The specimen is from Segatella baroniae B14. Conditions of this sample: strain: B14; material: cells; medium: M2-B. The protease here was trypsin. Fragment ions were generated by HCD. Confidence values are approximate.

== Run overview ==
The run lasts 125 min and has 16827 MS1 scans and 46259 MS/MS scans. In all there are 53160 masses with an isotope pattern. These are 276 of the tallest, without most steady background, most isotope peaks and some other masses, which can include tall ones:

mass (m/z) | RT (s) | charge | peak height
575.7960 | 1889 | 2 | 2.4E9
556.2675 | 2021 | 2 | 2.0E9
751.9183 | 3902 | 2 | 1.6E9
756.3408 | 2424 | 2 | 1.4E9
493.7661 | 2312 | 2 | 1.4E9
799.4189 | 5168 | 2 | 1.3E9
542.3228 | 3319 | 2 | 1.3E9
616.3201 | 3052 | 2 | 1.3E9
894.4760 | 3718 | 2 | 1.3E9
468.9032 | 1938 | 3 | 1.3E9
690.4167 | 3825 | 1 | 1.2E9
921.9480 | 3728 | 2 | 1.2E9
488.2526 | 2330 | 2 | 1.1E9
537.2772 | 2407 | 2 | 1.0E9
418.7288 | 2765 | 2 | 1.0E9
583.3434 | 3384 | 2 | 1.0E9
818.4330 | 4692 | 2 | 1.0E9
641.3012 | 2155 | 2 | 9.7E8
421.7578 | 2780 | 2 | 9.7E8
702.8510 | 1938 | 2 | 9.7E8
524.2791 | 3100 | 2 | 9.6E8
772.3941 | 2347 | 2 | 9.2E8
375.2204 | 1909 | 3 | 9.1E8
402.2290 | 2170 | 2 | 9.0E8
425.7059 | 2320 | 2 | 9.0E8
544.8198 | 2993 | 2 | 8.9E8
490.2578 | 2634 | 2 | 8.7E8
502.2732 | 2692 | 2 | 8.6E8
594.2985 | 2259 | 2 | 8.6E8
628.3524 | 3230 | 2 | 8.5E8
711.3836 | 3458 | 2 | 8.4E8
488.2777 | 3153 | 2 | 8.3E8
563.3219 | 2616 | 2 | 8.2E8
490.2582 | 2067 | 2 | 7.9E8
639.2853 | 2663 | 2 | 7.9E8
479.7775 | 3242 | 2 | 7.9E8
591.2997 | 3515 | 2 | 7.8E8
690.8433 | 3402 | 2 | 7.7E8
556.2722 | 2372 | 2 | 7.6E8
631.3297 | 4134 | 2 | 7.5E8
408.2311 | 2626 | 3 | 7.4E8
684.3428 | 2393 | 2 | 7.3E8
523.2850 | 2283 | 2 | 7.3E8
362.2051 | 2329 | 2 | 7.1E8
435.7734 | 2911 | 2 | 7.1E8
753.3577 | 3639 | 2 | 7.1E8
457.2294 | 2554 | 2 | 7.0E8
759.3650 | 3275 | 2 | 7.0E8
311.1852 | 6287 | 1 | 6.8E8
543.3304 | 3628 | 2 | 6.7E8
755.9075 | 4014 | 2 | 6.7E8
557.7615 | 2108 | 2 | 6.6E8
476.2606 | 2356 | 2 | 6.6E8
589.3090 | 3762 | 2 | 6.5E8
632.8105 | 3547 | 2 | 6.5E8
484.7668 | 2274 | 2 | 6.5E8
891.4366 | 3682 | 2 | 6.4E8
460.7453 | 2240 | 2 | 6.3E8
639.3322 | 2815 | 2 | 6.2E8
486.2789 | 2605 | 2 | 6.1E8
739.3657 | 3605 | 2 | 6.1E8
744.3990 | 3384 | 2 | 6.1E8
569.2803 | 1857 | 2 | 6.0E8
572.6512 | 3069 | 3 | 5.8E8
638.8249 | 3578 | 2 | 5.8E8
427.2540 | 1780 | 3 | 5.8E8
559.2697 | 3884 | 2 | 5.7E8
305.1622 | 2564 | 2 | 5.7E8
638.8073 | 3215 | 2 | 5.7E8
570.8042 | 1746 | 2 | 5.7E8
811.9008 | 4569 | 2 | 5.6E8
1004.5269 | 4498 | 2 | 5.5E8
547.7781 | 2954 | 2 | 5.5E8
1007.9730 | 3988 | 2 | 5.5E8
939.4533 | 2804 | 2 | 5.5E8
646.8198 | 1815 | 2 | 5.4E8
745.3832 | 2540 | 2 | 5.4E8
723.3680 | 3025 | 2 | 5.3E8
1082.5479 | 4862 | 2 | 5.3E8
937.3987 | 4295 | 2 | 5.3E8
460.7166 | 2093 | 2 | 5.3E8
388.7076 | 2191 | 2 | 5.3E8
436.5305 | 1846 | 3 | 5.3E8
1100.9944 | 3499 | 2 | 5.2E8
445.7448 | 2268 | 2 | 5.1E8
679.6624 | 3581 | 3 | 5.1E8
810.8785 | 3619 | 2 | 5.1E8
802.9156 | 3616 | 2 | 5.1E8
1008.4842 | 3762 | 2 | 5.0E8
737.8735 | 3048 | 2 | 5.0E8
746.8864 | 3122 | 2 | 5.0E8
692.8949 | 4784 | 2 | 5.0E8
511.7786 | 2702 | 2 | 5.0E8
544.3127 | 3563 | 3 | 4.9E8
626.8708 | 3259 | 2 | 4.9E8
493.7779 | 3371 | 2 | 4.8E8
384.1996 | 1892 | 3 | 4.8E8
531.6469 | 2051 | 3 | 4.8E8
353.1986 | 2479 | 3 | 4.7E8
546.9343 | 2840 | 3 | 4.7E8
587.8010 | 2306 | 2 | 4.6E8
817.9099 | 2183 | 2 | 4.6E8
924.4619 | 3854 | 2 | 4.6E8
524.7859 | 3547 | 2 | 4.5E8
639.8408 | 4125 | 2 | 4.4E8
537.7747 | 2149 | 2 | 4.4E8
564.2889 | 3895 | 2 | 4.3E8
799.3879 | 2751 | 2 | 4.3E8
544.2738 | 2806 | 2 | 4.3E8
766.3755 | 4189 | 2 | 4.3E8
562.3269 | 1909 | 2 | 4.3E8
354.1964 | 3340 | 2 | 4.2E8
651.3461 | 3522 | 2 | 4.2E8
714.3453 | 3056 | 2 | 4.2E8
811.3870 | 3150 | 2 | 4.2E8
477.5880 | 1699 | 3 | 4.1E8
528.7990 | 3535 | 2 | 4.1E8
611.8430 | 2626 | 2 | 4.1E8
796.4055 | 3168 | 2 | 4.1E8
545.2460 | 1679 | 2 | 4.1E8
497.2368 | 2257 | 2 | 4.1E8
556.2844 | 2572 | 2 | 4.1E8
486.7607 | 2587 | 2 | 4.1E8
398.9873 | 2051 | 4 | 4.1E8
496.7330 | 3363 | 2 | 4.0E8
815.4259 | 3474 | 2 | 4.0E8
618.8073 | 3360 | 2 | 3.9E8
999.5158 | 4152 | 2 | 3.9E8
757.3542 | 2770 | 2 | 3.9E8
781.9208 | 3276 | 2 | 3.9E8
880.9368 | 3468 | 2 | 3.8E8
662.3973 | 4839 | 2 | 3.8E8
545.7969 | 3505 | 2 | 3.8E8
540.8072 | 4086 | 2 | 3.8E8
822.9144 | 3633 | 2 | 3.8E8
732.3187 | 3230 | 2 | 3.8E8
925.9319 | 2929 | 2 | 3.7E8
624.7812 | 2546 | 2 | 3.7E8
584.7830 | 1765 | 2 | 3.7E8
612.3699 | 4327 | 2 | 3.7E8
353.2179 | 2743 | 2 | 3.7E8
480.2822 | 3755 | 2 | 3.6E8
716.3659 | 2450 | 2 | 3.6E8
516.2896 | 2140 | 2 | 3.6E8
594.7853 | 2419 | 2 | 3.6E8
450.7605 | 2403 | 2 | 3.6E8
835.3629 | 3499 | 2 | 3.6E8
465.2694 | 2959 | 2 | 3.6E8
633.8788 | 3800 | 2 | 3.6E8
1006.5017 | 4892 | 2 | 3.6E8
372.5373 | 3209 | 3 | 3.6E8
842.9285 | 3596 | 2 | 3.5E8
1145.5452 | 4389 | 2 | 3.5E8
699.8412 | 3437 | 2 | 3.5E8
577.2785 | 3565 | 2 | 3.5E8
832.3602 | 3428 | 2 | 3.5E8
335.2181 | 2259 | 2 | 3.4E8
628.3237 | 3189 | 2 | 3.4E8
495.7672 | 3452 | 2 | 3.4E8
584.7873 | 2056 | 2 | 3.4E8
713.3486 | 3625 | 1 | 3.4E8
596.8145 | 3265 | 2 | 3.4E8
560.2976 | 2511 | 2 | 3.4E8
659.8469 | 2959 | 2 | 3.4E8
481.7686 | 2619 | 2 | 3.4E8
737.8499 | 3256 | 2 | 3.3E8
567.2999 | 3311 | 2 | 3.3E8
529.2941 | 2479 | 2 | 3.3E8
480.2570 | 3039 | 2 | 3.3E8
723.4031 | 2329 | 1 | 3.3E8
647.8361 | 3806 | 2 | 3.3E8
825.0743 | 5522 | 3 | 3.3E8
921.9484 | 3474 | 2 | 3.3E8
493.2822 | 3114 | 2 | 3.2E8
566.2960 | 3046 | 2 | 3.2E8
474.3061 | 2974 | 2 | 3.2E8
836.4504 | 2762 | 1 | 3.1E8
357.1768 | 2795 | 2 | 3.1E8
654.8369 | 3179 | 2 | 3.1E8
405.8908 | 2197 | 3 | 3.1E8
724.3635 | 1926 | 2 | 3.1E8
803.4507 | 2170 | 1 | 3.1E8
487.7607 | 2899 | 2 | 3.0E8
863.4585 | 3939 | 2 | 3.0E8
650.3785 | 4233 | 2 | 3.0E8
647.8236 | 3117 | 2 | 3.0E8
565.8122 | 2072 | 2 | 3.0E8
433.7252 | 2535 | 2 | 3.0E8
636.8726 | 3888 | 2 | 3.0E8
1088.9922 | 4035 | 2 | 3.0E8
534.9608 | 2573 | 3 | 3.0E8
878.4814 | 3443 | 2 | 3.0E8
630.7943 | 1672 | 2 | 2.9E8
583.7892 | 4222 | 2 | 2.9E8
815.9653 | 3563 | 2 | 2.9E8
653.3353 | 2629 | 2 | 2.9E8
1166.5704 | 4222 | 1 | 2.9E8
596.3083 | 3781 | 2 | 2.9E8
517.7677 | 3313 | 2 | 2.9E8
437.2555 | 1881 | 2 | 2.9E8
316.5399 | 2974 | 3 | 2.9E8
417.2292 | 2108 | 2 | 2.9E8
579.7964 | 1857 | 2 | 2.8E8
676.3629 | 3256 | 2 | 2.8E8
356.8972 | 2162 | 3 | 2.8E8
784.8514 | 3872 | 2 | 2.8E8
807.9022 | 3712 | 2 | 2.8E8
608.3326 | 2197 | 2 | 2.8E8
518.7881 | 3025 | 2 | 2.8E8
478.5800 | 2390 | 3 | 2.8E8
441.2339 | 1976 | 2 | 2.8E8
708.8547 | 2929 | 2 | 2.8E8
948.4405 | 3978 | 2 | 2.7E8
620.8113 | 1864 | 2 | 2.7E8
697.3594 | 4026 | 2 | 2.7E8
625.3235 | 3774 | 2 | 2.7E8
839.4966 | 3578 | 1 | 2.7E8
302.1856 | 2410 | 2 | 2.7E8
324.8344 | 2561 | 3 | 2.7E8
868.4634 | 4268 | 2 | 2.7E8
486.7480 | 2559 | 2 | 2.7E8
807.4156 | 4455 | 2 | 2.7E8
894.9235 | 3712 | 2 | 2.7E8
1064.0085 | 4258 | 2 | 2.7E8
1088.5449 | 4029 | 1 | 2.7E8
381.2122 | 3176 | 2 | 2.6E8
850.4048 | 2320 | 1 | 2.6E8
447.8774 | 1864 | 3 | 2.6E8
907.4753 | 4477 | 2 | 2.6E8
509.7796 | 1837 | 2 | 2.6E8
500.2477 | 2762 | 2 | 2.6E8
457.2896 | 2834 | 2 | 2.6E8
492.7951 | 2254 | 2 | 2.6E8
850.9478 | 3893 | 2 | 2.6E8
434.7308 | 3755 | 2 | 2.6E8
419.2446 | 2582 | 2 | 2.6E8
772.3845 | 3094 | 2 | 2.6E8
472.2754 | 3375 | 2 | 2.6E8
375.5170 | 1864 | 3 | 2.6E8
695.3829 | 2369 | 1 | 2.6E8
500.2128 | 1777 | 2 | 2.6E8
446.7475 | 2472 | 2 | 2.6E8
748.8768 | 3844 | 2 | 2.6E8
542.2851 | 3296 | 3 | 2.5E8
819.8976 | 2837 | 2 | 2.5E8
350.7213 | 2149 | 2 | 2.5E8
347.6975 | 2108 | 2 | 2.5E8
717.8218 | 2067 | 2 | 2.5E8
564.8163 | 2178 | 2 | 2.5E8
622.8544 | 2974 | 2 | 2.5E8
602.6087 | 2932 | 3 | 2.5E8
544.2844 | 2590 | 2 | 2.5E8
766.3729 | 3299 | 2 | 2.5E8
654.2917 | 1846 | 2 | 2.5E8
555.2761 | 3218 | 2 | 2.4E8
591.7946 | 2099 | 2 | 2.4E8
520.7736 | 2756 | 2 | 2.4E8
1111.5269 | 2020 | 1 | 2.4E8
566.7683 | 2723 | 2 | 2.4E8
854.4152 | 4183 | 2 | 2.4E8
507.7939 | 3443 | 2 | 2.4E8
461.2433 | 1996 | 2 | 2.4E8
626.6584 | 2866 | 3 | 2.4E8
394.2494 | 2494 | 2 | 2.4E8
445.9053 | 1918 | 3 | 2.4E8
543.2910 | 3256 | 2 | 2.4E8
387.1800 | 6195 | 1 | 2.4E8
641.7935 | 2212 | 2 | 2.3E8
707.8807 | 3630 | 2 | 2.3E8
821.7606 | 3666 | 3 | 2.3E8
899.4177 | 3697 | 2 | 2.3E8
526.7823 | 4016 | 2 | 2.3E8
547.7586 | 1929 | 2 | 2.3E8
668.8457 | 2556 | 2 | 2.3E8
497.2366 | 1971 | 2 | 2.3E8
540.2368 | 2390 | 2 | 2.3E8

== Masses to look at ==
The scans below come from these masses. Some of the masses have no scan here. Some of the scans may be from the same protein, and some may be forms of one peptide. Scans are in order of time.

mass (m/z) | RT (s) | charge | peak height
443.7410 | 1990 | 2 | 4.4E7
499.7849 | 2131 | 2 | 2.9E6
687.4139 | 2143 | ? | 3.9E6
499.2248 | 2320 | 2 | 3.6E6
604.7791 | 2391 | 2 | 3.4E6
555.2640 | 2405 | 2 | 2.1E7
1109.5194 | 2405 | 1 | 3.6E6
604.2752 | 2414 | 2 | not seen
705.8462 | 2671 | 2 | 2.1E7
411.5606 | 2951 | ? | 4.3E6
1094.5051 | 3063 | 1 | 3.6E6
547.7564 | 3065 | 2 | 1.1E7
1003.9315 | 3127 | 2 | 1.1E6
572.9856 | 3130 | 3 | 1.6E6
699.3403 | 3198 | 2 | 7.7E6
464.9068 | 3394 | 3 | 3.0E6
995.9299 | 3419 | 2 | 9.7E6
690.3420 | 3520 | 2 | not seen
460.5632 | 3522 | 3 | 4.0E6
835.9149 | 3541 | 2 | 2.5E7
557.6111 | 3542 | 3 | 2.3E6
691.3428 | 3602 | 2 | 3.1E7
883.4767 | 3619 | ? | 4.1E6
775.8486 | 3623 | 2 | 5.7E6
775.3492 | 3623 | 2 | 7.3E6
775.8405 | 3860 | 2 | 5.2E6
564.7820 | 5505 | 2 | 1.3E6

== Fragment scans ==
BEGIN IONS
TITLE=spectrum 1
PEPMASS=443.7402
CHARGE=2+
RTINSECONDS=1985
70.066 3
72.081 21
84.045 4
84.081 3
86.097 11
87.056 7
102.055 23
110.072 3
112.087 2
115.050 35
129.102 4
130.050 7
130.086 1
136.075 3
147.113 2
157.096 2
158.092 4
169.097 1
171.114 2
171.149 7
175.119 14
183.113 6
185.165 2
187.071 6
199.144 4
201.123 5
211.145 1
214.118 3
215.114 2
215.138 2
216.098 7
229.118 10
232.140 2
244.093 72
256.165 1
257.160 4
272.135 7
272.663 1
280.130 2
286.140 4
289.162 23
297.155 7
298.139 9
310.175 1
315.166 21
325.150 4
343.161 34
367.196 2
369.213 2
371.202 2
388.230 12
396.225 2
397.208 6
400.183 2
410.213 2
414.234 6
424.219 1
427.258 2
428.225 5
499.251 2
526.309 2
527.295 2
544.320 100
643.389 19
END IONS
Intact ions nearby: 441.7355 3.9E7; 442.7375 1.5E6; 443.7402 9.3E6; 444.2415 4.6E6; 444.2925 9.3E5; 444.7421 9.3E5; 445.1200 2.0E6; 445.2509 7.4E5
Peptide: GGEVVGVGGR
Probability correct: 0.99
What each peak is: 72.081 -> immonium V, 84.045 -> immonium E-H2O, 87.056 -> a2, 102.055 -> immonium E, 112.087 -> immonium R-NH3, 115.050 -> b2, 129.102 -> internal-VG-CO, 157.096 -> internal-VG, 158.092 -> y1-NH3, 171.149 -> internal-VV-CO, 175.119 -> y1, 187.071 -> internal-GE, 199.144 -> internal-VV, 201.123 -> internal-EV-CO, 214.118 -> internal-GVG, 215.114 -> y2-NH3, 216.098 -> a3, 229.118 -> internal-EV, 232.140 -> y2, 244.093 -> b3, 256.165 -> internal-VVG, 272.135 -> y3-NH3, 272.663 -> y6^2+, 286.140 -> internal-GEV, 289.162 -> y3, 315.166 -> a4, 325.150 -> b4-H2O, 343.161 -> b4, 371.202 -> y4-NH3, 388.230 -> y4, 424.219 -> b5-H2O, 428.225 -> y5-NH3, 499.251 -> b6, 527.295 -> y6-NH3, 544.320 -> y6, 643.389 -> y7

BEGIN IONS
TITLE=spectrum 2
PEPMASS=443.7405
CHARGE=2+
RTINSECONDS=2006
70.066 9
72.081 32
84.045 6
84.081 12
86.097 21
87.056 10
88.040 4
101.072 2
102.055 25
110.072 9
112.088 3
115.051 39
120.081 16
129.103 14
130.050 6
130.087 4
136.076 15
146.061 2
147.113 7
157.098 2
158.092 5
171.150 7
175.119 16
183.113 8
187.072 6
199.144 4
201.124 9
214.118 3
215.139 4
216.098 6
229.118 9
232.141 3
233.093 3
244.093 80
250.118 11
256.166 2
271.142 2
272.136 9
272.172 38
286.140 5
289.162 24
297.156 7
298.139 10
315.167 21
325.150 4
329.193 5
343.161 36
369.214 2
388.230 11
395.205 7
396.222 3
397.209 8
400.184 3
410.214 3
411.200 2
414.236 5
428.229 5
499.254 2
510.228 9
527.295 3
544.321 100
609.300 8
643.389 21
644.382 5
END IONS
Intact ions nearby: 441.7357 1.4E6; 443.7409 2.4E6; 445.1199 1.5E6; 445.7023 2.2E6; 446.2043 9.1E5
The same precursor as scan 1 and at about the same time. The peaks in common include scan 1's b4, b6, y1, y2, y3, y4, y6 and y7.
Peptide: GGEVVGVGGR
Probability correct: 0.99
What each peak is: 72.081 -> immonium V, 84.045 -> immonium E-H2O, 87.056 -> a2, 102.055 -> immonium E, 112.088 -> immonium R-NH3, 115.051 -> b2, 129.103 -> internal-VG-CO, 157.098 -> internal-VG, 158.092 -> y1-NH3, 171.150 -> internal-VV-CO, 175.119 -> y1, 187.072 -> internal-GE, 199.144 -> internal-VV, 201.124 -> internal-EV-CO, 214.118 -> internal-GVG, 216.098 -> a3, 229.118 -> internal-EV, 232.141 -> y2, 244.093 -> b3, 256.166 -> internal-VVG, 271.142 -> internal-GVGG, 272.136 -> y3-NH3, 286.140 -> internal-GEV, 289.162 -> y3, 315.167 -> a4, 325.150 -> b4-H2O, 343.161 -> b4, 388.230 -> y4, 428.229 -> y5-NH3, 499.254 -> b6, 527.295 -> y6-NH3, 544.321 -> y6, 643.389 -> y7

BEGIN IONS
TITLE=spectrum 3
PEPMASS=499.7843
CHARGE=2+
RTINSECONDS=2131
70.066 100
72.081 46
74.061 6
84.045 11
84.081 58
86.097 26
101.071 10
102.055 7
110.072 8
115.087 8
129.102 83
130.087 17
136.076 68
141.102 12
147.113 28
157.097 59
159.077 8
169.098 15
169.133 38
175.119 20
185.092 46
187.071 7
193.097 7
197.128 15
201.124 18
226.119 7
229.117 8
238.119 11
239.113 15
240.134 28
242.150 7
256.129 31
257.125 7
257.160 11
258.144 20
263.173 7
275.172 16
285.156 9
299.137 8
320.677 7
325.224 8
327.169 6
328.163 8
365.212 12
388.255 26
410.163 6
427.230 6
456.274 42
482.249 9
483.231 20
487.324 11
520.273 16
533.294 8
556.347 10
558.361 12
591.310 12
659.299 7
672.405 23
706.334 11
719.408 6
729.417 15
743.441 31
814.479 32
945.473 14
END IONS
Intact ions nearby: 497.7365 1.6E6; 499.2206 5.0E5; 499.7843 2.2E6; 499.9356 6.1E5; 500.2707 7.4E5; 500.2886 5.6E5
Peptide: SPAANAVLQK
Probability correct: 0.99
What each peak is: 70.066 -> immonium P, 72.081 -> immonium V, 84.045 -> immonium Q-NH3, 84.081 -> immonium K-NH3, 86.097 -> immonium L/I, 101.071 -> immonium Q, 129.102 -> y1-H2O, 130.087 -> y1-NH3, 141.102 -> internal-PA-CO, 147.113 -> y1, 157.097 -> a2, 169.098 -> internal-PA, 185.092 -> b2, 238.119 -> b3-H2O, 240.134 -> internal-PAA, 242.150 -> internal-LQ, 256.129 -> b3, 257.125 -> internal-AAN, 257.160 -> y2-H2O, 258.144 -> y2-NH3, 275.172 -> y2, 285.156 -> internal-NAV, 327.169 -> b4, 328.163 -> internal-AANA, 388.255 -> y3, 456.274 -> y9^2+, 487.324 -> y4, 558.361 -> y5, 672.405 -> y6, 743.441 -> y7, 814.479 -> y8

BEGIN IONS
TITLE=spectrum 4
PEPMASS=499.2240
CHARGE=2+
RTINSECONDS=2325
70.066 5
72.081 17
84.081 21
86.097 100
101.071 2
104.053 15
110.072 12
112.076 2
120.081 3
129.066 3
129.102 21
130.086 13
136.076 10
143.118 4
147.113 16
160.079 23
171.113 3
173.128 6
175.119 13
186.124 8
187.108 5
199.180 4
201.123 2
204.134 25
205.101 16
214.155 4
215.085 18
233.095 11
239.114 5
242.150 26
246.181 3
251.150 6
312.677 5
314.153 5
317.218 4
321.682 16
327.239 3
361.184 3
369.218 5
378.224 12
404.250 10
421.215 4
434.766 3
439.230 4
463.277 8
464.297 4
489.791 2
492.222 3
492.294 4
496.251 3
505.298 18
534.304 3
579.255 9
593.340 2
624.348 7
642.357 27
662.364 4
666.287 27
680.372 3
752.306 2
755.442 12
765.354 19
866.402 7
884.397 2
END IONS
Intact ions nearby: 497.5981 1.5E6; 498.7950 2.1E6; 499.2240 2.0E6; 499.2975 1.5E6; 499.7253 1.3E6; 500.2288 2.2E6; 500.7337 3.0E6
Peptide: MTVSSMADR
Probability correct: 0.99
What each peak is: 72.081 -> immonium V, 104.053 -> immonium M, 175.119 -> y1, 205.101 -> a2, 215.085 -> b2-H2O, 233.095 -> b2, 314.153 -> b3-H2O, 361.184 -> y3, 492.222 -> y4, 579.255 -> y5, 666.287 -> y6, 765.354 -> y7, 866.402 -> y8

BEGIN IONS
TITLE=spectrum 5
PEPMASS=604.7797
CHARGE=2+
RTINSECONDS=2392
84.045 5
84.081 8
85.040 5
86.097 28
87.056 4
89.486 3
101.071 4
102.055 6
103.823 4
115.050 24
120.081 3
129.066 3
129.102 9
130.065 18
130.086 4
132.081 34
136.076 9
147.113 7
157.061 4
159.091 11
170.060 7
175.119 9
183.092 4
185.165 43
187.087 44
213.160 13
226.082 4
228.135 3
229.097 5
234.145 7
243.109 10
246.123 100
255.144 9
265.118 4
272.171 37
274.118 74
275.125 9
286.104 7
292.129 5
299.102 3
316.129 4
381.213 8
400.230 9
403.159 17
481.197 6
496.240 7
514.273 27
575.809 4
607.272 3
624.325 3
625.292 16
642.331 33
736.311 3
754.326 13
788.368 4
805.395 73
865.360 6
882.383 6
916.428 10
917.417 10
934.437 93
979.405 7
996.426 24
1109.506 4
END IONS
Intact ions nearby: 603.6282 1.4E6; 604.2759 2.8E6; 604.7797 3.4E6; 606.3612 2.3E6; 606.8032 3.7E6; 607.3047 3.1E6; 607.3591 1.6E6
Peptide: SWEYQNQPR isolated at M+1
Probability correct: 0.99
What each peak is: 84.045 -> immonium E-H2O, 87.056 -> immonium N, 101.071 -> immonium Q, 102.055 -> immonium E, 136.076 -> immonium Y, 159.091 -> immonium W, 175.119 -> y1, 243.109 -> internal-QN, 246.123 -> a2, 255.144 -> y2-NH3, 272.171 -> y2, 274.118 -> b2, 292.129 -> internal-YQ, 316.129 -> internal-WE, 400.230 -> y3, 403.159 -> b3, 514.273 -> y4, 642.331 -> y5, 788.368 -> y6-NH3, 805.395 -> y6, 916.428 -> y7-H2O, 917.417 -> y7-NH3, 934.437 -> y7

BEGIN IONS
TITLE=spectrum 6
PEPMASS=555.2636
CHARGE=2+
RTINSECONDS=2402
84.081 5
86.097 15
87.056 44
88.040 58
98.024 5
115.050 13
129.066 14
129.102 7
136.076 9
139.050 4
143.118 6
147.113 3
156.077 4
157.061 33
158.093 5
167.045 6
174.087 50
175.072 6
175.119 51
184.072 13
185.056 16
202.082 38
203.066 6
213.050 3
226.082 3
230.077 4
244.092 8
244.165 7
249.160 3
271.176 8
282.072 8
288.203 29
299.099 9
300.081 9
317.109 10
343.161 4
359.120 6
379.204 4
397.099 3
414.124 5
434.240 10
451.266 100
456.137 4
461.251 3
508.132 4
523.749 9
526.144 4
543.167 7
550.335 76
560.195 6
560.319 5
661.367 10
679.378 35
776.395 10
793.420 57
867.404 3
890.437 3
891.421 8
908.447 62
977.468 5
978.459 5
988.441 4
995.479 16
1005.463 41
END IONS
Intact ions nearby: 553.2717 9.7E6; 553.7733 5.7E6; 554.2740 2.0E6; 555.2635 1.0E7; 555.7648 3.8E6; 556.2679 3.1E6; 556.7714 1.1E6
Peptide: NSDNEVYLR
Probability correct: 0.99
What each peak is: 86.097 -> immonium L/I, 87.056 -> a1, 88.040 -> immonium D, 136.076 -> immonium Y, 158.093 -> y1-NH3, 174.087 -> a2, 175.072 -> internal-SD-CO, 175.119 -> y1, 184.072 -> b2-H2O, 185.056 -> b2-NH3, 202.082 -> b2, 203.066 -> internal-SD, 226.082 -> internal-NE-H2O, 230.077 -> internal-DN, 244.092 -> internal-NE, 271.176 -> y2-NH3, 288.203 -> y2, 299.099 -> b3-H2O, 300.081 -> b3-NH3, 317.109 -> b3, 343.161 -> internal-NEV, 359.120 -> internal-DNE, 414.124 -> b4-NH3, 434.240 -> y3-NH3, 451.266 -> y3, 543.167 -> b5-NH3, 550.335 -> y4, 560.195 -> b5, 661.367 -> y5-H2O, 679.378 -> y5, 776.395 -> y6-NH3, 793.420 -> y6, 890.437 -> y7-H2O, 891.421 -> y7-NH3, 908.447 -> y7, 977.468 -> y8-H2O, 978.459 -> y8-NH3, 995.479 -> y8

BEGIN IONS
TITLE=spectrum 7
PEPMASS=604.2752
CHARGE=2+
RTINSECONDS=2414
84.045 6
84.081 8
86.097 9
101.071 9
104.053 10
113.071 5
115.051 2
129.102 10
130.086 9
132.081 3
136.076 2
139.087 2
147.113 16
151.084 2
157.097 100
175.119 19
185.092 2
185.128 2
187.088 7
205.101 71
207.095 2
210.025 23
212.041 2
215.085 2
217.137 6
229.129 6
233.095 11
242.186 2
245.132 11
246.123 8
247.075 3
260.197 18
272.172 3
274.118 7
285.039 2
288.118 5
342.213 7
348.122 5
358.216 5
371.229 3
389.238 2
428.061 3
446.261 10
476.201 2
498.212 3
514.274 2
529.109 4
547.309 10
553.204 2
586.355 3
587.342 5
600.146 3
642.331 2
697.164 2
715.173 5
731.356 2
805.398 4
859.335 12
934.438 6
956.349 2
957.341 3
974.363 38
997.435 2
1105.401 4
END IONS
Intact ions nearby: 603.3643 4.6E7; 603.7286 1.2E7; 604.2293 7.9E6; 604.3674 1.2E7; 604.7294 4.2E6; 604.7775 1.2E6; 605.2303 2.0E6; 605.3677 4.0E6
Peptide: SWEYQNQPR
Probability correct: 0.90
What each peak is: 84.045 -> immonium E-H2O, 101.071 -> immonium Q, 136.076 -> immonium Y, 175.119 -> y1, 246.123 -> a2, 272.172 -> y2, 274.118 -> b2, 514.274 -> y4, 642.331 -> y5, 805.398 -> y6, 934.438 -> y7

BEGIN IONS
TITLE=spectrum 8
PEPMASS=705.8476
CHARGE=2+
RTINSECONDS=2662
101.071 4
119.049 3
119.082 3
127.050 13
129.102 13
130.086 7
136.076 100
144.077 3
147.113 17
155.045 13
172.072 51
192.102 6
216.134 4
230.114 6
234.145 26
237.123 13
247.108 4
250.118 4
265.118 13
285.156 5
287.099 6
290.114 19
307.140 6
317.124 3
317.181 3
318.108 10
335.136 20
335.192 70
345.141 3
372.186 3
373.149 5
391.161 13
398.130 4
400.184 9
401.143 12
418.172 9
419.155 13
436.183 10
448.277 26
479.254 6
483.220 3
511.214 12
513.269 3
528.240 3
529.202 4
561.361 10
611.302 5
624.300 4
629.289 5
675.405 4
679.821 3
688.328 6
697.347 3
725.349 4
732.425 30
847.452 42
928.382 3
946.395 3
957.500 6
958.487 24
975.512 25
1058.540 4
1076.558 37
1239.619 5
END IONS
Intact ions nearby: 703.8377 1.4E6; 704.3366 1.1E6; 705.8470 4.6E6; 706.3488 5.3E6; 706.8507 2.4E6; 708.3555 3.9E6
Peptide: GNYTQDGNLITSK
Probability correct: 0.99
What each peak is: 101.071 -> immonium Q, 129.102 -> y1-H2O, 130.086 -> y1-NH3, 136.076 -> immonium Y, 144.077 -> a2, 147.113 -> y1, 155.045 -> b2-NH3, 172.072 -> b2, 216.134 -> y2-H2O, 230.114 -> internal-TQ, 234.145 -> y2, 237.123 -> internal-YT-CO, 247.108 -> internal-YT-H2O, 265.118 -> internal-YT, 285.156 -> internal-GNL, 287.099 -> internal-DGN, 307.140 -> a3, 317.124 -> b3-H2O, 317.181 -> y3-H2O, 318.108 -> b3-NH3, 335.136 -> b3, 335.192 -> y3, 345.141 -> internal-TQD, 400.184 -> internal-DGNL, 418.172 -> b4-H2O, 419.155 -> b4-NH3, 436.183 -> b4, 448.277 -> y4, 479.254 -> y9-H2O^2+, 561.361 -> y5, 675.405 -> y6, 732.425 -> y7, 847.452 -> y8, 946.395 -> b9-NH3, 957.500 -> y9-H2O, 958.487 -> y9-NH3, 975.512 -> y9, 1058.540 -> y10-H2O, 1076.558 -> y10, 1239.619 -> y11

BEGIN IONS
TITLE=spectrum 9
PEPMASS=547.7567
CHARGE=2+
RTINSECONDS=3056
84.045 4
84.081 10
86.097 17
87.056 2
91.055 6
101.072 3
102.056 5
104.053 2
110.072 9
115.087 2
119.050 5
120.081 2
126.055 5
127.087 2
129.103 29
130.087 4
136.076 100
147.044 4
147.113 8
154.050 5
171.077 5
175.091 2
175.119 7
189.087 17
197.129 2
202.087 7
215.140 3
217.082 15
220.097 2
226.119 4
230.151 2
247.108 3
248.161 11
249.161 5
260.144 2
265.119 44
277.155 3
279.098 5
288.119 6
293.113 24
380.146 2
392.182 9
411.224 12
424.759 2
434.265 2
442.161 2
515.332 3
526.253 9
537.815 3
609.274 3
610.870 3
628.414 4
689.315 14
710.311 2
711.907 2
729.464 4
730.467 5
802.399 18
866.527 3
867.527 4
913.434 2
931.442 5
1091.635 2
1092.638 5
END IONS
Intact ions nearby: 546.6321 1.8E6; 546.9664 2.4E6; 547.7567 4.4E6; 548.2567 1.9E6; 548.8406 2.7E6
Peptide: YEIYDYTK
Probability correct: 0.99
What each peak is: 84.045 -> immonium E-H2O, 84.081 -> immonium K-NH3, 86.097 -> immonium L/I, 102.056 -> immonium E, 129.103 -> y1-H2O, 130.087 -> y1-NH3, 136.076 -> immonium Y, 147.113 -> y1, 230.151 -> y2-H2O, 248.161 -> y2, 249.161 -> internal-IY-CO, 265.119 -> a2, 277.155 -> internal-IY, 279.098 -> internal-YD, 293.113 -> b2, 380.146 -> internal-DYT, 392.182 -> internal-IYD, 411.224 -> y3, 442.161 -> internal-YDY, 526.253 -> y4, 689.315 -> y5, 802.399 -> y6, 913.434 -> y7-H2O, 931.442 -> y7

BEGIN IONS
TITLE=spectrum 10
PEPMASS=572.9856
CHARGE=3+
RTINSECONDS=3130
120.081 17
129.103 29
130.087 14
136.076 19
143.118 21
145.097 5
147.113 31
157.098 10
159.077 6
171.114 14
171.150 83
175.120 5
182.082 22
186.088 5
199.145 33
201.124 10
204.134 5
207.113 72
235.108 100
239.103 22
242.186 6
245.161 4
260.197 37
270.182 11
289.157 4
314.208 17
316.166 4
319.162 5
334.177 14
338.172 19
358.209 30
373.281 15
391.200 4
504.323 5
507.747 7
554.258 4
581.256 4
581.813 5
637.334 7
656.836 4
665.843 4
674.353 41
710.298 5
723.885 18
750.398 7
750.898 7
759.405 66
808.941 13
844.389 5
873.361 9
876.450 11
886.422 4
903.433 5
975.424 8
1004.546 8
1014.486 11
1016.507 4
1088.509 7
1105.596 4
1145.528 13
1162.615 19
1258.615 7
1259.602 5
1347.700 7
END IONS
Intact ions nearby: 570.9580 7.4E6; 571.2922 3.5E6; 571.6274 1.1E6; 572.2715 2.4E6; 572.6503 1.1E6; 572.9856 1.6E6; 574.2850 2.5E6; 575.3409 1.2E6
Peptide: unassigned
Some peaks fit a peptide that may have been co-isolated: VVAVGQGTKDEQMILK [z=3] - 147.113 -> y1, 199.145 -> b2, 260.197 -> y2, 270.182 -> b3, 373.281 -> y3, 504.323 -> y4, 876.450 -> y7, 1004.546 -> y8, 1105.596 -> y9, 1162.615 -> y10, 1347.700 -> y12

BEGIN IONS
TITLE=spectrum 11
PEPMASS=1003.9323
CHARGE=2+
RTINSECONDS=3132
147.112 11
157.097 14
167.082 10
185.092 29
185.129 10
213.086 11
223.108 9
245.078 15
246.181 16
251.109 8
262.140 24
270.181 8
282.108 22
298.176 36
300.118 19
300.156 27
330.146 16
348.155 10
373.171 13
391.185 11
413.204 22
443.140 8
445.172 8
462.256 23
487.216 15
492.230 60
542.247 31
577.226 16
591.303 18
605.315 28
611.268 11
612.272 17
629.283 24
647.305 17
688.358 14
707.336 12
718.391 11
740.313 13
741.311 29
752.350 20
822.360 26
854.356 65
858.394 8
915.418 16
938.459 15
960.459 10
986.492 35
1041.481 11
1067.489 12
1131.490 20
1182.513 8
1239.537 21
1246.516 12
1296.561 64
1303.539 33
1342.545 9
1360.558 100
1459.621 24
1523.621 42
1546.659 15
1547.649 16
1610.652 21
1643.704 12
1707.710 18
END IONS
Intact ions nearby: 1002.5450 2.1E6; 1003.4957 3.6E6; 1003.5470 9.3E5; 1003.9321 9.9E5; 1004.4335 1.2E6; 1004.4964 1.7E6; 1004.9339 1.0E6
Peptide: LADPSYGGDESYM(ox)ITEDK
Probability correct: 0.99
What each peak is: 147.112 -> y1, 157.097 -> internal-PS-CO, 167.082 -> internal-PS-H2O, 185.092 -> internal-PS, 185.129 -> b2, 213.086 -> internal-DP, 245.078 -> internal-DE, 262.140 -> y2, 282.108 -> internal-DPS-H2O, 300.118 -> internal-DPS, 300.156 -> b3, 330.146 -> internal-PSY-H2O, 348.155 -> internal-PSY, 373.171 -> y3-H2O, 391.185 -> y3, 492.230 -> y4, 577.226 -> internal-PSYGGD, 605.315 -> y5, 647.305 -> b6, 752.350 -> y6, 822.360 -> y15-CH4SO^2+, 854.356 -> y15^2+, 915.418 -> y7, 1067.489 -> y9-CH4SO, 1131.490 -> y9, 1182.513 -> y10-CH4SO, 1239.537 -> y11-CH4SO, 1246.516 -> y10, 1296.561 -> y12-CH4SO, 1303.539 -> y11, 1342.545 -> y12-H2O, 1360.558 -> y12, 1459.621 -> y13-CH4SO, 1523.621 -> y13, 1546.659 -> y14-CH4SO, 1547.649 -> y14-CH4SO isotope, 1610.652 -> y14, 1643.704 -> y15-CH4SO, 1707.710 -> y15

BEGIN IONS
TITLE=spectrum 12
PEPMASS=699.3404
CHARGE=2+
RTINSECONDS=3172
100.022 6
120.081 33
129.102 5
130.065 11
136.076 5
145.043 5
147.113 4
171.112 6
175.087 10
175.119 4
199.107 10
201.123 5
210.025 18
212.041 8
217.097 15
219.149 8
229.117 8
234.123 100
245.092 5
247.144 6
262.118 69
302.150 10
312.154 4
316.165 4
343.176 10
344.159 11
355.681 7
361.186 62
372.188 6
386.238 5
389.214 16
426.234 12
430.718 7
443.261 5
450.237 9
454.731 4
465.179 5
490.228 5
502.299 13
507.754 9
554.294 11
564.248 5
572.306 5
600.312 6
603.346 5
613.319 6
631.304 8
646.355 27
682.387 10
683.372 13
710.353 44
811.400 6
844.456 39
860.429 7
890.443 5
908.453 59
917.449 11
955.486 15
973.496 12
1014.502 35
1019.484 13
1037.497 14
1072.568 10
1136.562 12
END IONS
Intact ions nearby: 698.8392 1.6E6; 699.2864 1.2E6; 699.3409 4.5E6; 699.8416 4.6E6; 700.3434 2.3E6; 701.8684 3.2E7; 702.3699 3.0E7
Peptide: NFVEPTPYGM(ox)VK
Probability correct: 0.99
What each peak is: 120.081 -> immonium F, 129.102 -> y1-H2O, 136.076 -> immonium Y, 147.113 -> y1, 171.112 -> internal-PT-CO, 199.107 -> internal-PT, 201.123 -> internal-VE-CO, 219.149 -> internal-FV-CO, 229.117 -> internal-VE, 234.123 -> a2, 245.092 -> b2-NH3, 247.144 -> internal-FV, 262.118 -> b2, 343.176 -> b3-H2O, 344.159 -> b3-NH3, 355.681 -> y6^2+, 361.186 -> b3, 386.238 -> y4-CH4SO, 450.237 -> y4, 454.731 -> y8^2+, 465.179 -> internal-PYGM(ox), 490.228 -> b4, 564.248 -> internal-PYGM(ox)V, 646.355 -> y6-CH4SO, 710.353 -> y6, 811.400 -> y7, 844.456 -> y8-CH4SO, 890.443 -> y8-H2O, 908.453 -> y8, 973.496 -> y9-CH4SO, 1019.484 -> y9-H2O, 1037.497 -> y9, 1072.568 -> y10-CH4SO, 1136.562 -> y10

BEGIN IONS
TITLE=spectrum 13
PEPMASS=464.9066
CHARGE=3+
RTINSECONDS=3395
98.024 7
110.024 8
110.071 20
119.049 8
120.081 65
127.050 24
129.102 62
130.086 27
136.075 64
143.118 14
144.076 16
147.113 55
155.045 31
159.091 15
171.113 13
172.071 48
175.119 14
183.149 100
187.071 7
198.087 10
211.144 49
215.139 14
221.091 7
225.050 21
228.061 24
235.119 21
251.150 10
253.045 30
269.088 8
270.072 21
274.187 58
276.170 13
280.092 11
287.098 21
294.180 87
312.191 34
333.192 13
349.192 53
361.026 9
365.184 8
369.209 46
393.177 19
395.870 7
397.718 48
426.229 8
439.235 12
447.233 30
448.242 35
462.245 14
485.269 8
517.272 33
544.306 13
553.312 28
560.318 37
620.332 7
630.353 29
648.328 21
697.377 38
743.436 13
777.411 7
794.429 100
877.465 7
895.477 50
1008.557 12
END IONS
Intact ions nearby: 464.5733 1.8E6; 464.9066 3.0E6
Peptide: NGDPITPHLNWK isolated at M+1
Probability correct: 0.99
What each peak is: 110.071 -> immonium H, 129.102 -> y1-H2O, 130.086 -> y1-NH3, 144.076 -> a2, 147.113 -> y1, 155.045 -> b2-NH3, 159.091 -> immonium W, 172.071 -> b2, 183.149 -> internal-PI-CO, 211.144 -> internal-PI, 215.139 -> internal-IT, 235.119 -> internal-PH, 251.150 -> internal-HL, 269.088 -> b3-H2O, 270.072 -> b3-NH3, 287.098 -> b3, 294.180 -> internal-PIT-H2O, 312.191 -> internal-PIT, 333.192 -> y2, 349.192 -> y5^2+, 369.209 -> y9^3+, 397.718 -> y6^2+, 439.235 -> y7-H2O^2+, 447.233 -> y3, 448.242 -> y7^2+, 462.245 -> internal-PHLN, 544.306 -> y9-H2O^2+, 553.312 -> y9^2+, 560.318 -> y4, 648.328 -> internal-PHLNW, 697.377 -> y5, 794.429 -> y6, 877.465 -> y7-H2O, 895.477 -> y7, 1008.557 -> y8

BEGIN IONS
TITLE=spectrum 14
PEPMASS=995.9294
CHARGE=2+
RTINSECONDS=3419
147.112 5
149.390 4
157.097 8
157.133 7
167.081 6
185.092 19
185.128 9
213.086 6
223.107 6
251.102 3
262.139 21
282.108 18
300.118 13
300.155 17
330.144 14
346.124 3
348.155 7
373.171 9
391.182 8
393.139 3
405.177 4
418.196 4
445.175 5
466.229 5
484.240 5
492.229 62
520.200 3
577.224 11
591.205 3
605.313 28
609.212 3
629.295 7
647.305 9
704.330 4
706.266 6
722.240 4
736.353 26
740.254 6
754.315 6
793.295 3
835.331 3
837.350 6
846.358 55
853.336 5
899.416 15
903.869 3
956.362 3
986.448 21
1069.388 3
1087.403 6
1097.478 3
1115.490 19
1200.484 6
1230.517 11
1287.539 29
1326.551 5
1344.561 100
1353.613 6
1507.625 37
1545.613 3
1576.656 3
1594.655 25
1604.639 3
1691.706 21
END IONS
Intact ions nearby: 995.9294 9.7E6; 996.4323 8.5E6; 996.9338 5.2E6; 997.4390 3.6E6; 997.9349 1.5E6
Compared with scan 11, this peptide measures about 16.01 Da lighter. Recurring here: that scan's b2, b3, b6, y1, y2, y3, y4 and y5. Moved by the same mass: that scan's y6 to 736.353, y7 to 899.416, y9 to 1115.490, y10 to 1230.517, y11 to 1287.539.
Peptide: LADPSYGGDESYMITEDK
Probability correct: 0.99
What each peak is: 147.112 -> y1, 157.097 -> internal-PS-CO, 157.133 -> a2, 167.081 -> internal-PS-H2O, 185.092 -> internal-PS, 185.128 -> b2, 213.086 -> internal-DP, 223.107 -> internal-SY-CO, 251.102 -> internal-SY, 262.139 -> y2, 282.108 -> internal-DPS-H2O, 300.118 -> internal-DPS, 300.155 -> b3, 330.144 -> internal-PSY-H2O, 346.124 -> internal-TED, 348.155 -> internal-PSY, 373.171 -> y3-H2O, 391.182 -> y3, 393.139 -> internal-YGGD, 405.177 -> internal-PSYG, 466.229 -> b5-H2O, 484.240 -> b5, 492.229 -> y4, 577.224 -> internal-PSYGGD, 605.313 -> y5, 629.295 -> b6-H2O, 647.305 -> b6, 704.330 -> b7, 736.353 -> y6, 754.315 -> y13^2+, 837.350 -> y15-H2O^2+, 846.358 -> y15^2+, 899.416 -> y7, 903.869 -> y16^2+, 986.448 -> y8, 1097.478 -> y9-H2O, 1115.490 -> y9, 1230.517 -> y10, 1287.539 -> y11, 1326.551 -> y12-H2O, 1344.561 -> y12, 1507.625 -> y13, 1576.656 -> y14-H2O, 1594.655 -> y14, 1691.706 -> y15

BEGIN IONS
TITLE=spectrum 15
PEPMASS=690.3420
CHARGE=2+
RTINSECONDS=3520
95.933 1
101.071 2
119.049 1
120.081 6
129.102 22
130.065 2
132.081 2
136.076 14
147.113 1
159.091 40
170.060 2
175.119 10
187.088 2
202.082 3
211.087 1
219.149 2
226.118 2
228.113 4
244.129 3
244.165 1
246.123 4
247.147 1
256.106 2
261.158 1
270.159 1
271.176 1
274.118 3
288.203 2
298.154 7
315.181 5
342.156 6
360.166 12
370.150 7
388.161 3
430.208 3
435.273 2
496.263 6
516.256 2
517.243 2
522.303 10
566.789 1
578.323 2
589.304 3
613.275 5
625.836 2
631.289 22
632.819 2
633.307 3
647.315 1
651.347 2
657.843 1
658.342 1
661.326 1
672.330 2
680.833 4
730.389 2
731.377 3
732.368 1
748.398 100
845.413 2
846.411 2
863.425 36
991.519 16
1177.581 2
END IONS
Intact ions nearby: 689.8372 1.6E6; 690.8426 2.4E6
Peptide: GGSWKDPESFIR isolated at M+1
Probability correct: 0.99
What each peak is: 120.081 -> immonium F, 159.091 -> immonium W, 175.119 -> y1, 202.082 -> b3, 244.129 -> internal-KD, 246.123 -> internal-SW-CO, 256.106 -> internal-SW-H2O, 261.158 -> internal-FI, 271.176 -> y2-NH3, 274.118 -> internal-SW, 288.203 -> y2, 315.181 -> internal-WK, 360.166 -> a4, 370.150 -> b4-H2O, 388.161 -> b4, 430.208 -> internal-WKD, 435.273 -> y3, 496.263 -> y8^2+, 516.256 -> b5, 517.243 -> internal-SWKD, 522.303 -> y4, 589.304 -> y9^2+, 613.275 -> b6-H2O, 631.289 -> b6, 632.819 -> y10^2+, 651.347 -> y5, 661.326 -> y11^2+, 680.833 -> parent-H2O^2+, 730.389 -> y6-H2O, 731.377 -> y6-NH3, 748.398 -> y6, 845.413 -> y7-H2O, 846.411 -> y7-H2O isotope, 863.425 -> y7, 991.519 -> y8

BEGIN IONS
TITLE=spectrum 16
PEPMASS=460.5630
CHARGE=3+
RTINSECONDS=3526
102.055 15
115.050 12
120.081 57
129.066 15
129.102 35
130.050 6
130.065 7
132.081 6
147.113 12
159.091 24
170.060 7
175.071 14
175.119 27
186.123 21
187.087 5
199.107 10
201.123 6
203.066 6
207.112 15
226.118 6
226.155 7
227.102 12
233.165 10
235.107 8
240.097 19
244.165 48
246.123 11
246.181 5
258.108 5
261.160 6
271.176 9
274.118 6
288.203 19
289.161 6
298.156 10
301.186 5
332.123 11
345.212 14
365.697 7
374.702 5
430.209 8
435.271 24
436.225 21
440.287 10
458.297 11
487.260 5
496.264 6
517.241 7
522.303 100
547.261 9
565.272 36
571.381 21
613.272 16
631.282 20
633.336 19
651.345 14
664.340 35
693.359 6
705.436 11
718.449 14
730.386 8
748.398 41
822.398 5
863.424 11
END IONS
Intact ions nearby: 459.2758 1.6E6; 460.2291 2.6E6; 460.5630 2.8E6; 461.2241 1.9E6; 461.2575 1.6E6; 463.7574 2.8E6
Peptide: GGSWKDPESFIR isolated at M+1
Probability correct: 0.99
What each peak is: 102.055 -> immonium E, 115.050 -> b2, 120.081 -> immonium F, 159.091 -> immonium W, 175.119 -> y1, 199.107 -> internal-PE-CO, 207.112 -> internal-SF-CO, 227.102 -> internal-PE, 233.165 -> internal-FI-CO, 235.107 -> internal-SF, 246.123 -> internal-SW-CO, 261.160 -> internal-FI, 271.176 -> y2-NH3, 274.118 -> internal-SW, 288.203 -> y2, 365.697 -> y6-H2O^2+, 374.702 -> y6^2+, 430.209 -> internal-WKD, 435.271 -> y3, 487.260 -> y8-H2O^2+, 496.264 -> y8^2+, 517.241 -> internal-SWKD, 522.303 -> y4, 613.272 -> b6-H2O, 631.282 -> b6, 633.336 -> y5-H2O, 651.345 -> y5, 730.386 -> y6-H2O, 748.398 -> y6, 863.424 -> y7

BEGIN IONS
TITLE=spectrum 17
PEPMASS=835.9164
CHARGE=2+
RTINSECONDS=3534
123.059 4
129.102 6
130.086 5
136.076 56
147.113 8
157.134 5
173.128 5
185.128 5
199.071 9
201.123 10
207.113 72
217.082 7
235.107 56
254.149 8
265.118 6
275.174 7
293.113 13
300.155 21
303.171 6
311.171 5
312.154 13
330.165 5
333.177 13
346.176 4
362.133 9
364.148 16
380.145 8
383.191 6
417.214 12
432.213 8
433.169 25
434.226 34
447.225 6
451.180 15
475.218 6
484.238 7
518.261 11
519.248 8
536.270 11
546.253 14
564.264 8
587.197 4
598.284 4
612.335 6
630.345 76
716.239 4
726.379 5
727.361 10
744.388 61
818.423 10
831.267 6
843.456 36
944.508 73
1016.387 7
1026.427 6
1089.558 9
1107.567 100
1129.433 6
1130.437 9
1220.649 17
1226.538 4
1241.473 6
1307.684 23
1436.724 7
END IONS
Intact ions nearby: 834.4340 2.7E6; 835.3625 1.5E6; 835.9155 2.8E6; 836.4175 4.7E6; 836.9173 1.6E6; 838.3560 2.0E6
Peptide: AYESLYTVNPVTGEK
Probability correct: 0.99
What each peak is: 129.102 -> y1-H2O, 130.086 -> y1-NH3, 136.076 -> immonium Y, 147.113 -> y1, 173.128 -> internal-SL-CO, 199.071 -> internal-ES-H2O, 201.123 -> internal-SL, 207.113 -> a2, 217.082 -> internal-ES, 235.107 -> b2, 265.118 -> internal-YT, 293.113 -> internal-YE, 311.171 -> internal-VNP, 312.154 -> internal-ESL-H2O, 330.165 -> internal-ESL, 333.177 -> y3, 362.133 -> internal-YES-H2O, 364.148 -> b3, 380.145 -> internal-YES, 433.169 -> b4-H2O, 434.226 -> y4, 451.180 -> b4, 484.238 -> internal-PVTGE, 536.270 -> a5, 546.253 -> b5-H2O, 564.264 -> b5, 612.335 -> y6-H2O, 630.345 -> y6, 726.379 -> y7-H2O, 727.361 -> y7-NH3, 744.388 -> y7, 843.456 -> y8, 944.508 -> y9, 1089.558 -> y10-H2O, 1107.567 -> y10, 1220.649 -> y11, 1307.684 -> y12, 1436.724 -> y13

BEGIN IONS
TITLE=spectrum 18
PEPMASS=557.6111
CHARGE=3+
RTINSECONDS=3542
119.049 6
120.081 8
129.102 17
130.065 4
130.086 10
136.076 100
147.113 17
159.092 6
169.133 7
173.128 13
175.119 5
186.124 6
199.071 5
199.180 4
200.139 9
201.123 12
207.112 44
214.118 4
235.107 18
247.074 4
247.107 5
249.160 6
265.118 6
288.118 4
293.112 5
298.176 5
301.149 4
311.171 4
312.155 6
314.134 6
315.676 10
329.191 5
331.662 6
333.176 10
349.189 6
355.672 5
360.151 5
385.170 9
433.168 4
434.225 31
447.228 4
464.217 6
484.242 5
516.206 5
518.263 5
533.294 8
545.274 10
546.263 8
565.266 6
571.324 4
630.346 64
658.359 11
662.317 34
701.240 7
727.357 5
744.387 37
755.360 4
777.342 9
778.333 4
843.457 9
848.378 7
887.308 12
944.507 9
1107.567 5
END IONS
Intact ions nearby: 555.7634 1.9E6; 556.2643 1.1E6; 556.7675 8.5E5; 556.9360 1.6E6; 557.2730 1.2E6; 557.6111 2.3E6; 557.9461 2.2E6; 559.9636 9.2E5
Same neutral mass as scan 17, in a different charge state and at about the same time. Recurring here: scan 17's y1, y3, y4, y6, y7, y8, y9 and y10.
Peptide: AYESLYTVNPVTGEK
Probability correct: 0.99
What each peak is: 129.102 -> y1-H2O, 130.086 -> y1-NH3, 136.076 -> immonium Y, 147.113 -> y1, 173.128 -> internal-SL-CO, 186.124 -> internal-VN-CO, 201.123 -> internal-SL, 207.112 -> a2, 214.118 -> internal-VN, 235.107 -> b2, 247.107 -> internal-YT-H2O, 265.118 -> internal-YT, 288.118 -> internal-TGE, 293.112 -> internal-YE, 298.176 -> internal-PVT, 311.171 -> internal-VNP, 315.676 -> y6^2+, 333.176 -> y3, 433.168 -> b4-H2O, 434.225 -> y4, 484.242 -> internal-PVTGE, 533.294 -> y5, 630.346 -> y6, 727.357 -> y7-NH3, 744.387 -> y7, 843.457 -> y8, 944.507 -> y9, 1107.567 -> y10

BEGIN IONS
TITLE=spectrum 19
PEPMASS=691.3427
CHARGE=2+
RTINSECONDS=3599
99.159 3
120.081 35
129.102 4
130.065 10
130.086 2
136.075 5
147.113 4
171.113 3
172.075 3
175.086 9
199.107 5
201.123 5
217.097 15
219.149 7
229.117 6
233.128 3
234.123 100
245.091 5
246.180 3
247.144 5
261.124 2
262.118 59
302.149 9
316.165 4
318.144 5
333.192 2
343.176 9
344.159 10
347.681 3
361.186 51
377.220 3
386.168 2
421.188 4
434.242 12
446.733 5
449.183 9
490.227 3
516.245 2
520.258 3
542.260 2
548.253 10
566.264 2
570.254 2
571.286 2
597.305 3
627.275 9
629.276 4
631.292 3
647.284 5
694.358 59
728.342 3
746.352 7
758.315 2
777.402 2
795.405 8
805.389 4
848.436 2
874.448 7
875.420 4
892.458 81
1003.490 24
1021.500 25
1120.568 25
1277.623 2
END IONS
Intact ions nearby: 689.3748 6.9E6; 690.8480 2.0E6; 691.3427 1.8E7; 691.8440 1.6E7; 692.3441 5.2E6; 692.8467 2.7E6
Relative to scan 12, the neutral mass is about 16.00 Da lighter. Recurring here: scan 12's b2, b3, b4 and y1. Shifted by that mass, divided by the ion's charge: that scan's y4 to 434.242, y6 to 694.358, y6^2+ to 347.681, y7 to 795.405, y8 to 892.458.
Peptide: NFVEPTPYGMVK
Probability correct: 0.99
What each peak is: 120.081 -> immonium F, 129.102 -> y1-H2O, 130.086 -> y1-NH3, 136.075 -> immonium Y, 147.113 -> y1, 171.113 -> internal-PT-CO, 199.107 -> internal-PT, 201.123 -> internal-VE-CO, 219.149 -> internal-FV-CO, 229.117 -> internal-VE, 233.128 -> internal-PY-CO, 234.123 -> a2, 245.091 -> b2-NH3, 246.180 -> y2, 247.144 -> internal-FV, 261.124 -> internal-PY, 262.118 -> b2, 318.144 -> internal-PYG, 333.192 -> a3, 343.176 -> b3-H2O, 344.159 -> b3-NH3, 347.681 -> y6^2+, 361.186 -> b3, 377.220 -> y3, 434.242 -> y4, 446.733 -> y8^2+, 449.183 -> internal-PYGM, 490.227 -> b4, 516.245 -> internal-PTPYG, 548.253 -> internal-PYGMV, 570.254 -> b5-NH3, 597.305 -> y5, 647.284 -> internal-PTPYGM, 694.358 -> y6, 777.402 -> y7-H2O, 795.405 -> y7, 874.448 -> y8-H2O, 892.458 -> y8, 1003.490 -> y9-H2O, 1021.500 -> y9, 1120.568 -> y10

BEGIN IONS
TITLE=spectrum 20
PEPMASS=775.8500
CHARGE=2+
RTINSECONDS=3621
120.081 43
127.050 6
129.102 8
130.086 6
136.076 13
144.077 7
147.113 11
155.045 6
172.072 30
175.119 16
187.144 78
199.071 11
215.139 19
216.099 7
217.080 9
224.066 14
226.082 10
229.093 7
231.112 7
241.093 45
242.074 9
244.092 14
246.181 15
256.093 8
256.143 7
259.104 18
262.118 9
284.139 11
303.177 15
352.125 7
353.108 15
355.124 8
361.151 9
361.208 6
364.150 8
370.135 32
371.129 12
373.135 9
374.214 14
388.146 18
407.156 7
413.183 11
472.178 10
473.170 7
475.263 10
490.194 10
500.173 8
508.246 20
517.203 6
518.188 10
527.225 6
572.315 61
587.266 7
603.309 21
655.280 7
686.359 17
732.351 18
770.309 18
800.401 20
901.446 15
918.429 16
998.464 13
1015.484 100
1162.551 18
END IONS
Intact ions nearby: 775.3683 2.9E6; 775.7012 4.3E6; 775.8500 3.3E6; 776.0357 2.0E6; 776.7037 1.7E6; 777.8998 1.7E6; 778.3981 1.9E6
Peptide: NGSEFPWENQDVK isolated at M+1
Probability correct: 0.99
What each peak is: 120.081 -> immonium F, 129.102 -> y1-H2O, 130.086 -> y1-NH3, 144.077 -> a2, 147.113 -> y1, 155.045 -> b2-NH3, 172.072 -> b2, 199.071 -> internal-SE-H2O, 216.099 -> internal-EN-CO, 217.080 -> internal-SE, 226.082 -> internal-EN-H2O, 231.112 -> a3, 241.093 -> b3-H2O, 242.074 -> b3-NH3, 244.092 -> internal-EN, 246.181 -> y2, 256.143 -> internal-PW-CO, 259.104 -> b3, 284.139 -> internal-PW, 361.208 -> y3, 364.150 -> internal-SEF, 370.135 -> b4-H2O, 388.146 -> b4, 413.183 -> internal-PWE, 508.246 -> y8^2+, 517.203 -> b5-H2O, 518.188 -> b5-NH3, 527.225 -> internal-PWEN, 603.309 -> y5, 655.280 -> internal-PWENQ, 732.351 -> y6, 770.309 -> internal-PWENQD, 918.429 -> y7, 998.464 -> y8-NH3, 1015.484 -> y8, 1162.551 -> y9

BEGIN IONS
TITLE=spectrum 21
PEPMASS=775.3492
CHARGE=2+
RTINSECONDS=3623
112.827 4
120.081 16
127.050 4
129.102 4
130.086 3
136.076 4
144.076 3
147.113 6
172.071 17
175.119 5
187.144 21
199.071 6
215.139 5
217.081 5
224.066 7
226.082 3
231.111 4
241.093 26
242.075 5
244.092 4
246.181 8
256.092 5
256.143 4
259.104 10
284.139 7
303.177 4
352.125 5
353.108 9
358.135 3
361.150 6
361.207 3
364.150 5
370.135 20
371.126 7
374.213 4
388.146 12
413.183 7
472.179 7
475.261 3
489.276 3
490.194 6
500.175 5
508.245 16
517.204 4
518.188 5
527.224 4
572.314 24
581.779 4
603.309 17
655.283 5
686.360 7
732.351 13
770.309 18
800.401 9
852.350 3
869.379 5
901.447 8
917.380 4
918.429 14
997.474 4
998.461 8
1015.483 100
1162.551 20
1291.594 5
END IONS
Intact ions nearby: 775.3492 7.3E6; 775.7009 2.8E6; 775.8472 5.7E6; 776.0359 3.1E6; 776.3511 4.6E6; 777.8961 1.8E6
Peptide: NGSEFPWENQDVK
Probability correct: 0.99
What each peak is: 120.081 -> immonium F, 129.102 -> y1-H2O, 130.086 -> y1-NH3, 144.076 -> a2, 147.113 -> y1, 172.071 -> b2, 199.071 -> internal-SE-H2O, 217.081 -> internal-SE, 226.082 -> internal-EN-H2O, 231.111 -> a3, 241.093 -> b3-H2O, 242.075 -> b3-NH3, 244.092 -> internal-EN, 246.181 -> y2, 256.143 -> internal-PW-CO, 259.104 -> b3, 284.139 -> internal-PW, 358.135 -> internal-NQD, 361.207 -> y3, 364.150 -> internal-SEF, 370.135 -> b4-H2O, 388.146 -> b4, 413.183 -> internal-PWE, 508.245 -> y8^2+, 517.204 -> b5-H2O, 518.188 -> b5-NH3, 527.224 -> internal-PWEN, 581.779 -> y9^2+, 603.309 -> y5, 655.283 -> internal-PWENQ, 732.351 -> y6, 770.309 -> internal-PWENQD, 918.429 -> y7, 997.474 -> y8-H2O, 998.461 -> y8-NH3, 1015.483 -> y8, 1162.551 -> y9, 1291.594 -> y10
Further peaks fit a co-eluting peptide: TIENEYALFNNNTNNPTAQR [z=3] - 175.119 -> y1, 215.139 -> b2, 303.177 -> y2, 374.213 -> y3, 475.261 -> y4, 572.314 -> y5, 686.360 -> y6, 800.401 -> y7, 901.447 -> y8

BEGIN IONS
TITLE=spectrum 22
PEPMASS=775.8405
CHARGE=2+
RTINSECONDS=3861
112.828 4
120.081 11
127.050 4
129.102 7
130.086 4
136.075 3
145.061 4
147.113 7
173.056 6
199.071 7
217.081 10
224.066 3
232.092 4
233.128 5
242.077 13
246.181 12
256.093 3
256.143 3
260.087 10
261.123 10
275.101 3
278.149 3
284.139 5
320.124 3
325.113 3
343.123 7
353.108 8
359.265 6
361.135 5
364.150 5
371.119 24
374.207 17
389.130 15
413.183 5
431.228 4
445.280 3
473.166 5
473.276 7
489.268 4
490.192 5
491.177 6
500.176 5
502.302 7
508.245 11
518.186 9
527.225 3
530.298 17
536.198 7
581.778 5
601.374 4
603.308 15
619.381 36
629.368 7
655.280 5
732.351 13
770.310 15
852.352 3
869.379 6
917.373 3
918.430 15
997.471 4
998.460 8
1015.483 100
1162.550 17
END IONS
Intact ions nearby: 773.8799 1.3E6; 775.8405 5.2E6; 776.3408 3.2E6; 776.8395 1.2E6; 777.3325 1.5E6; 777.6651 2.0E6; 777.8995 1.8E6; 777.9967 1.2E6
Against scan 21, this peptide measures about 0.98 Da heavier. The peaks in common include that scan's y2, y5, y6, y7, y8, y8^2+, y9 and y9^2+. Shifted by that mass: that scan's b2 to 173.056, b3 to 260.087, b4 to 389.130.
Peptide: N(deam)GSEFPWENQDVK
Probability correct: 0.99
What each peak is: 120.081 -> immonium F, 129.102 -> y1-H2O, 130.086 -> y1-NH3, 145.061 -> a2, 147.113 -> y1, 173.056 -> b2, 199.071 -> internal-SE-H2O, 217.081 -> internal-SE, 232.092 -> a3, 242.077 -> b3-H2O, 246.181 -> y2, 256.143 -> internal-PW-CO, 260.087 -> b3, 284.139 -> internal-PW, 361.135 -> a4, 364.150 -> internal-SEF, 371.119 -> b4-H2O, 389.130 -> b4, 413.183 -> internal-PWE, 489.268 -> y4, 508.245 -> y8^2+, 518.186 -> b5-H2O, 527.225 -> internal-PWEN, 536.198 -> b5, 581.778 -> y9^2+, 603.308 -> y5, 655.280 -> internal-PWENQ, 732.351 -> y6, 770.310 -> internal-PWENQD, 918.430 -> y7, 997.471 -> y8-H2O, 998.460 -> y8-NH3, 1015.483 -> y8, 1162.550 -> y9

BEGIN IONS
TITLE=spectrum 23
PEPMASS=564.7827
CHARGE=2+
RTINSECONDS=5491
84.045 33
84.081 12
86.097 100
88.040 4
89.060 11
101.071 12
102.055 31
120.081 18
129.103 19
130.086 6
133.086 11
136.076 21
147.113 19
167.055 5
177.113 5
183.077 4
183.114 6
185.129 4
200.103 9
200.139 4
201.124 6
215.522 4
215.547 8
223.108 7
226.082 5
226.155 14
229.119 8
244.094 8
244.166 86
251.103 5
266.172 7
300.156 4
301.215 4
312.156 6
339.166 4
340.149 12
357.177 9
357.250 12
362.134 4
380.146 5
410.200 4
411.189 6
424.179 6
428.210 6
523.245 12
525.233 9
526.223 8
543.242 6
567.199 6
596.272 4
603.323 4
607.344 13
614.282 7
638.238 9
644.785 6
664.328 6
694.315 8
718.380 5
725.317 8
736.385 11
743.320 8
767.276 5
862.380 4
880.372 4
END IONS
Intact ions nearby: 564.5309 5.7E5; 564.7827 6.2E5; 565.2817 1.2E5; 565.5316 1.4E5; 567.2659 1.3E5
Peptide: not identified

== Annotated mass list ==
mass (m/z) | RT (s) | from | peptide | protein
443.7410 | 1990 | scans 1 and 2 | GGEVVGVGGR | gldK
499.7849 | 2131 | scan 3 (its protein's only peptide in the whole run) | SPAANAVLQK | protein-tyrosine-phosphatase (D8DW83) (rests on one peptide)
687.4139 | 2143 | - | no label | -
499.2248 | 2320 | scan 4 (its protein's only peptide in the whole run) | MTVSSMADR | Putative lipoprotein (D8DSZ9) (rests on one peptide)
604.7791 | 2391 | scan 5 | SWEYQNQPR isolated at M+1 | gldK
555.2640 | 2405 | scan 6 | NSDNEVYLR | gldK
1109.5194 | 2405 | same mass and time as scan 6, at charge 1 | NSDNEVYLR | gldK
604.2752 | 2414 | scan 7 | SWEYQNQPR | gldK
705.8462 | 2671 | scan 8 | GNYTQDGNLITSK | gldK
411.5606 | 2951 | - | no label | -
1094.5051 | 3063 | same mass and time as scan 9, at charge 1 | YEIYDYTK | gldK
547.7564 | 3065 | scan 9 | YEIYDYTK | gldK
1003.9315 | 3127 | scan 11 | LADPSYGGDESYM(ox)ITEDK | gldK
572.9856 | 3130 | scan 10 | no label | -
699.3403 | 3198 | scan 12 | NFVEPTPYGM(ox)VK | gldK
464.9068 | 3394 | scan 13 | NGDPITPHLNWK isolated at M+1 | gldK
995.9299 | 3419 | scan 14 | LADPSYGGDESYMITEDK | gldK
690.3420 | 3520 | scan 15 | GGSWKDPESFIR isolated at M+1 | gldK
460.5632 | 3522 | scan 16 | GGSWKDPESFIR isolated at M+1 | gldK
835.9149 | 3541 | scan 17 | AYESLYTVNPVTGEK | gldK
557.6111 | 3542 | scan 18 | AYESLYTVNPVTGEK | gldK
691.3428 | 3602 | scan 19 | NFVEPTPYGMVK | gldK
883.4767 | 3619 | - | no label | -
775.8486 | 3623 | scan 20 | NGSEFPWENQDVK isolated at M+1 | gldK
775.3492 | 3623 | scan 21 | NGSEFPWENQDVK | gldK
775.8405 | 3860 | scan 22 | N(deam)GSEFPWENQDVK | gldK
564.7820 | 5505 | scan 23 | no label | -

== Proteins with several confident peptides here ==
- Scans 1, 2, 5, 6, 7, 8, 9, 11, 12, 13, 14, 15, 16, 17, 18, 19, 20, 21 and 22: 11 peptides of GldK (gldK, D8DU43, Segatella baroniae). These scans cover residues 32-53, 112-141, 155-169, 180-187, 265-273, 335-347, 362-374, 434-445 and 450-458 of its 483 residues.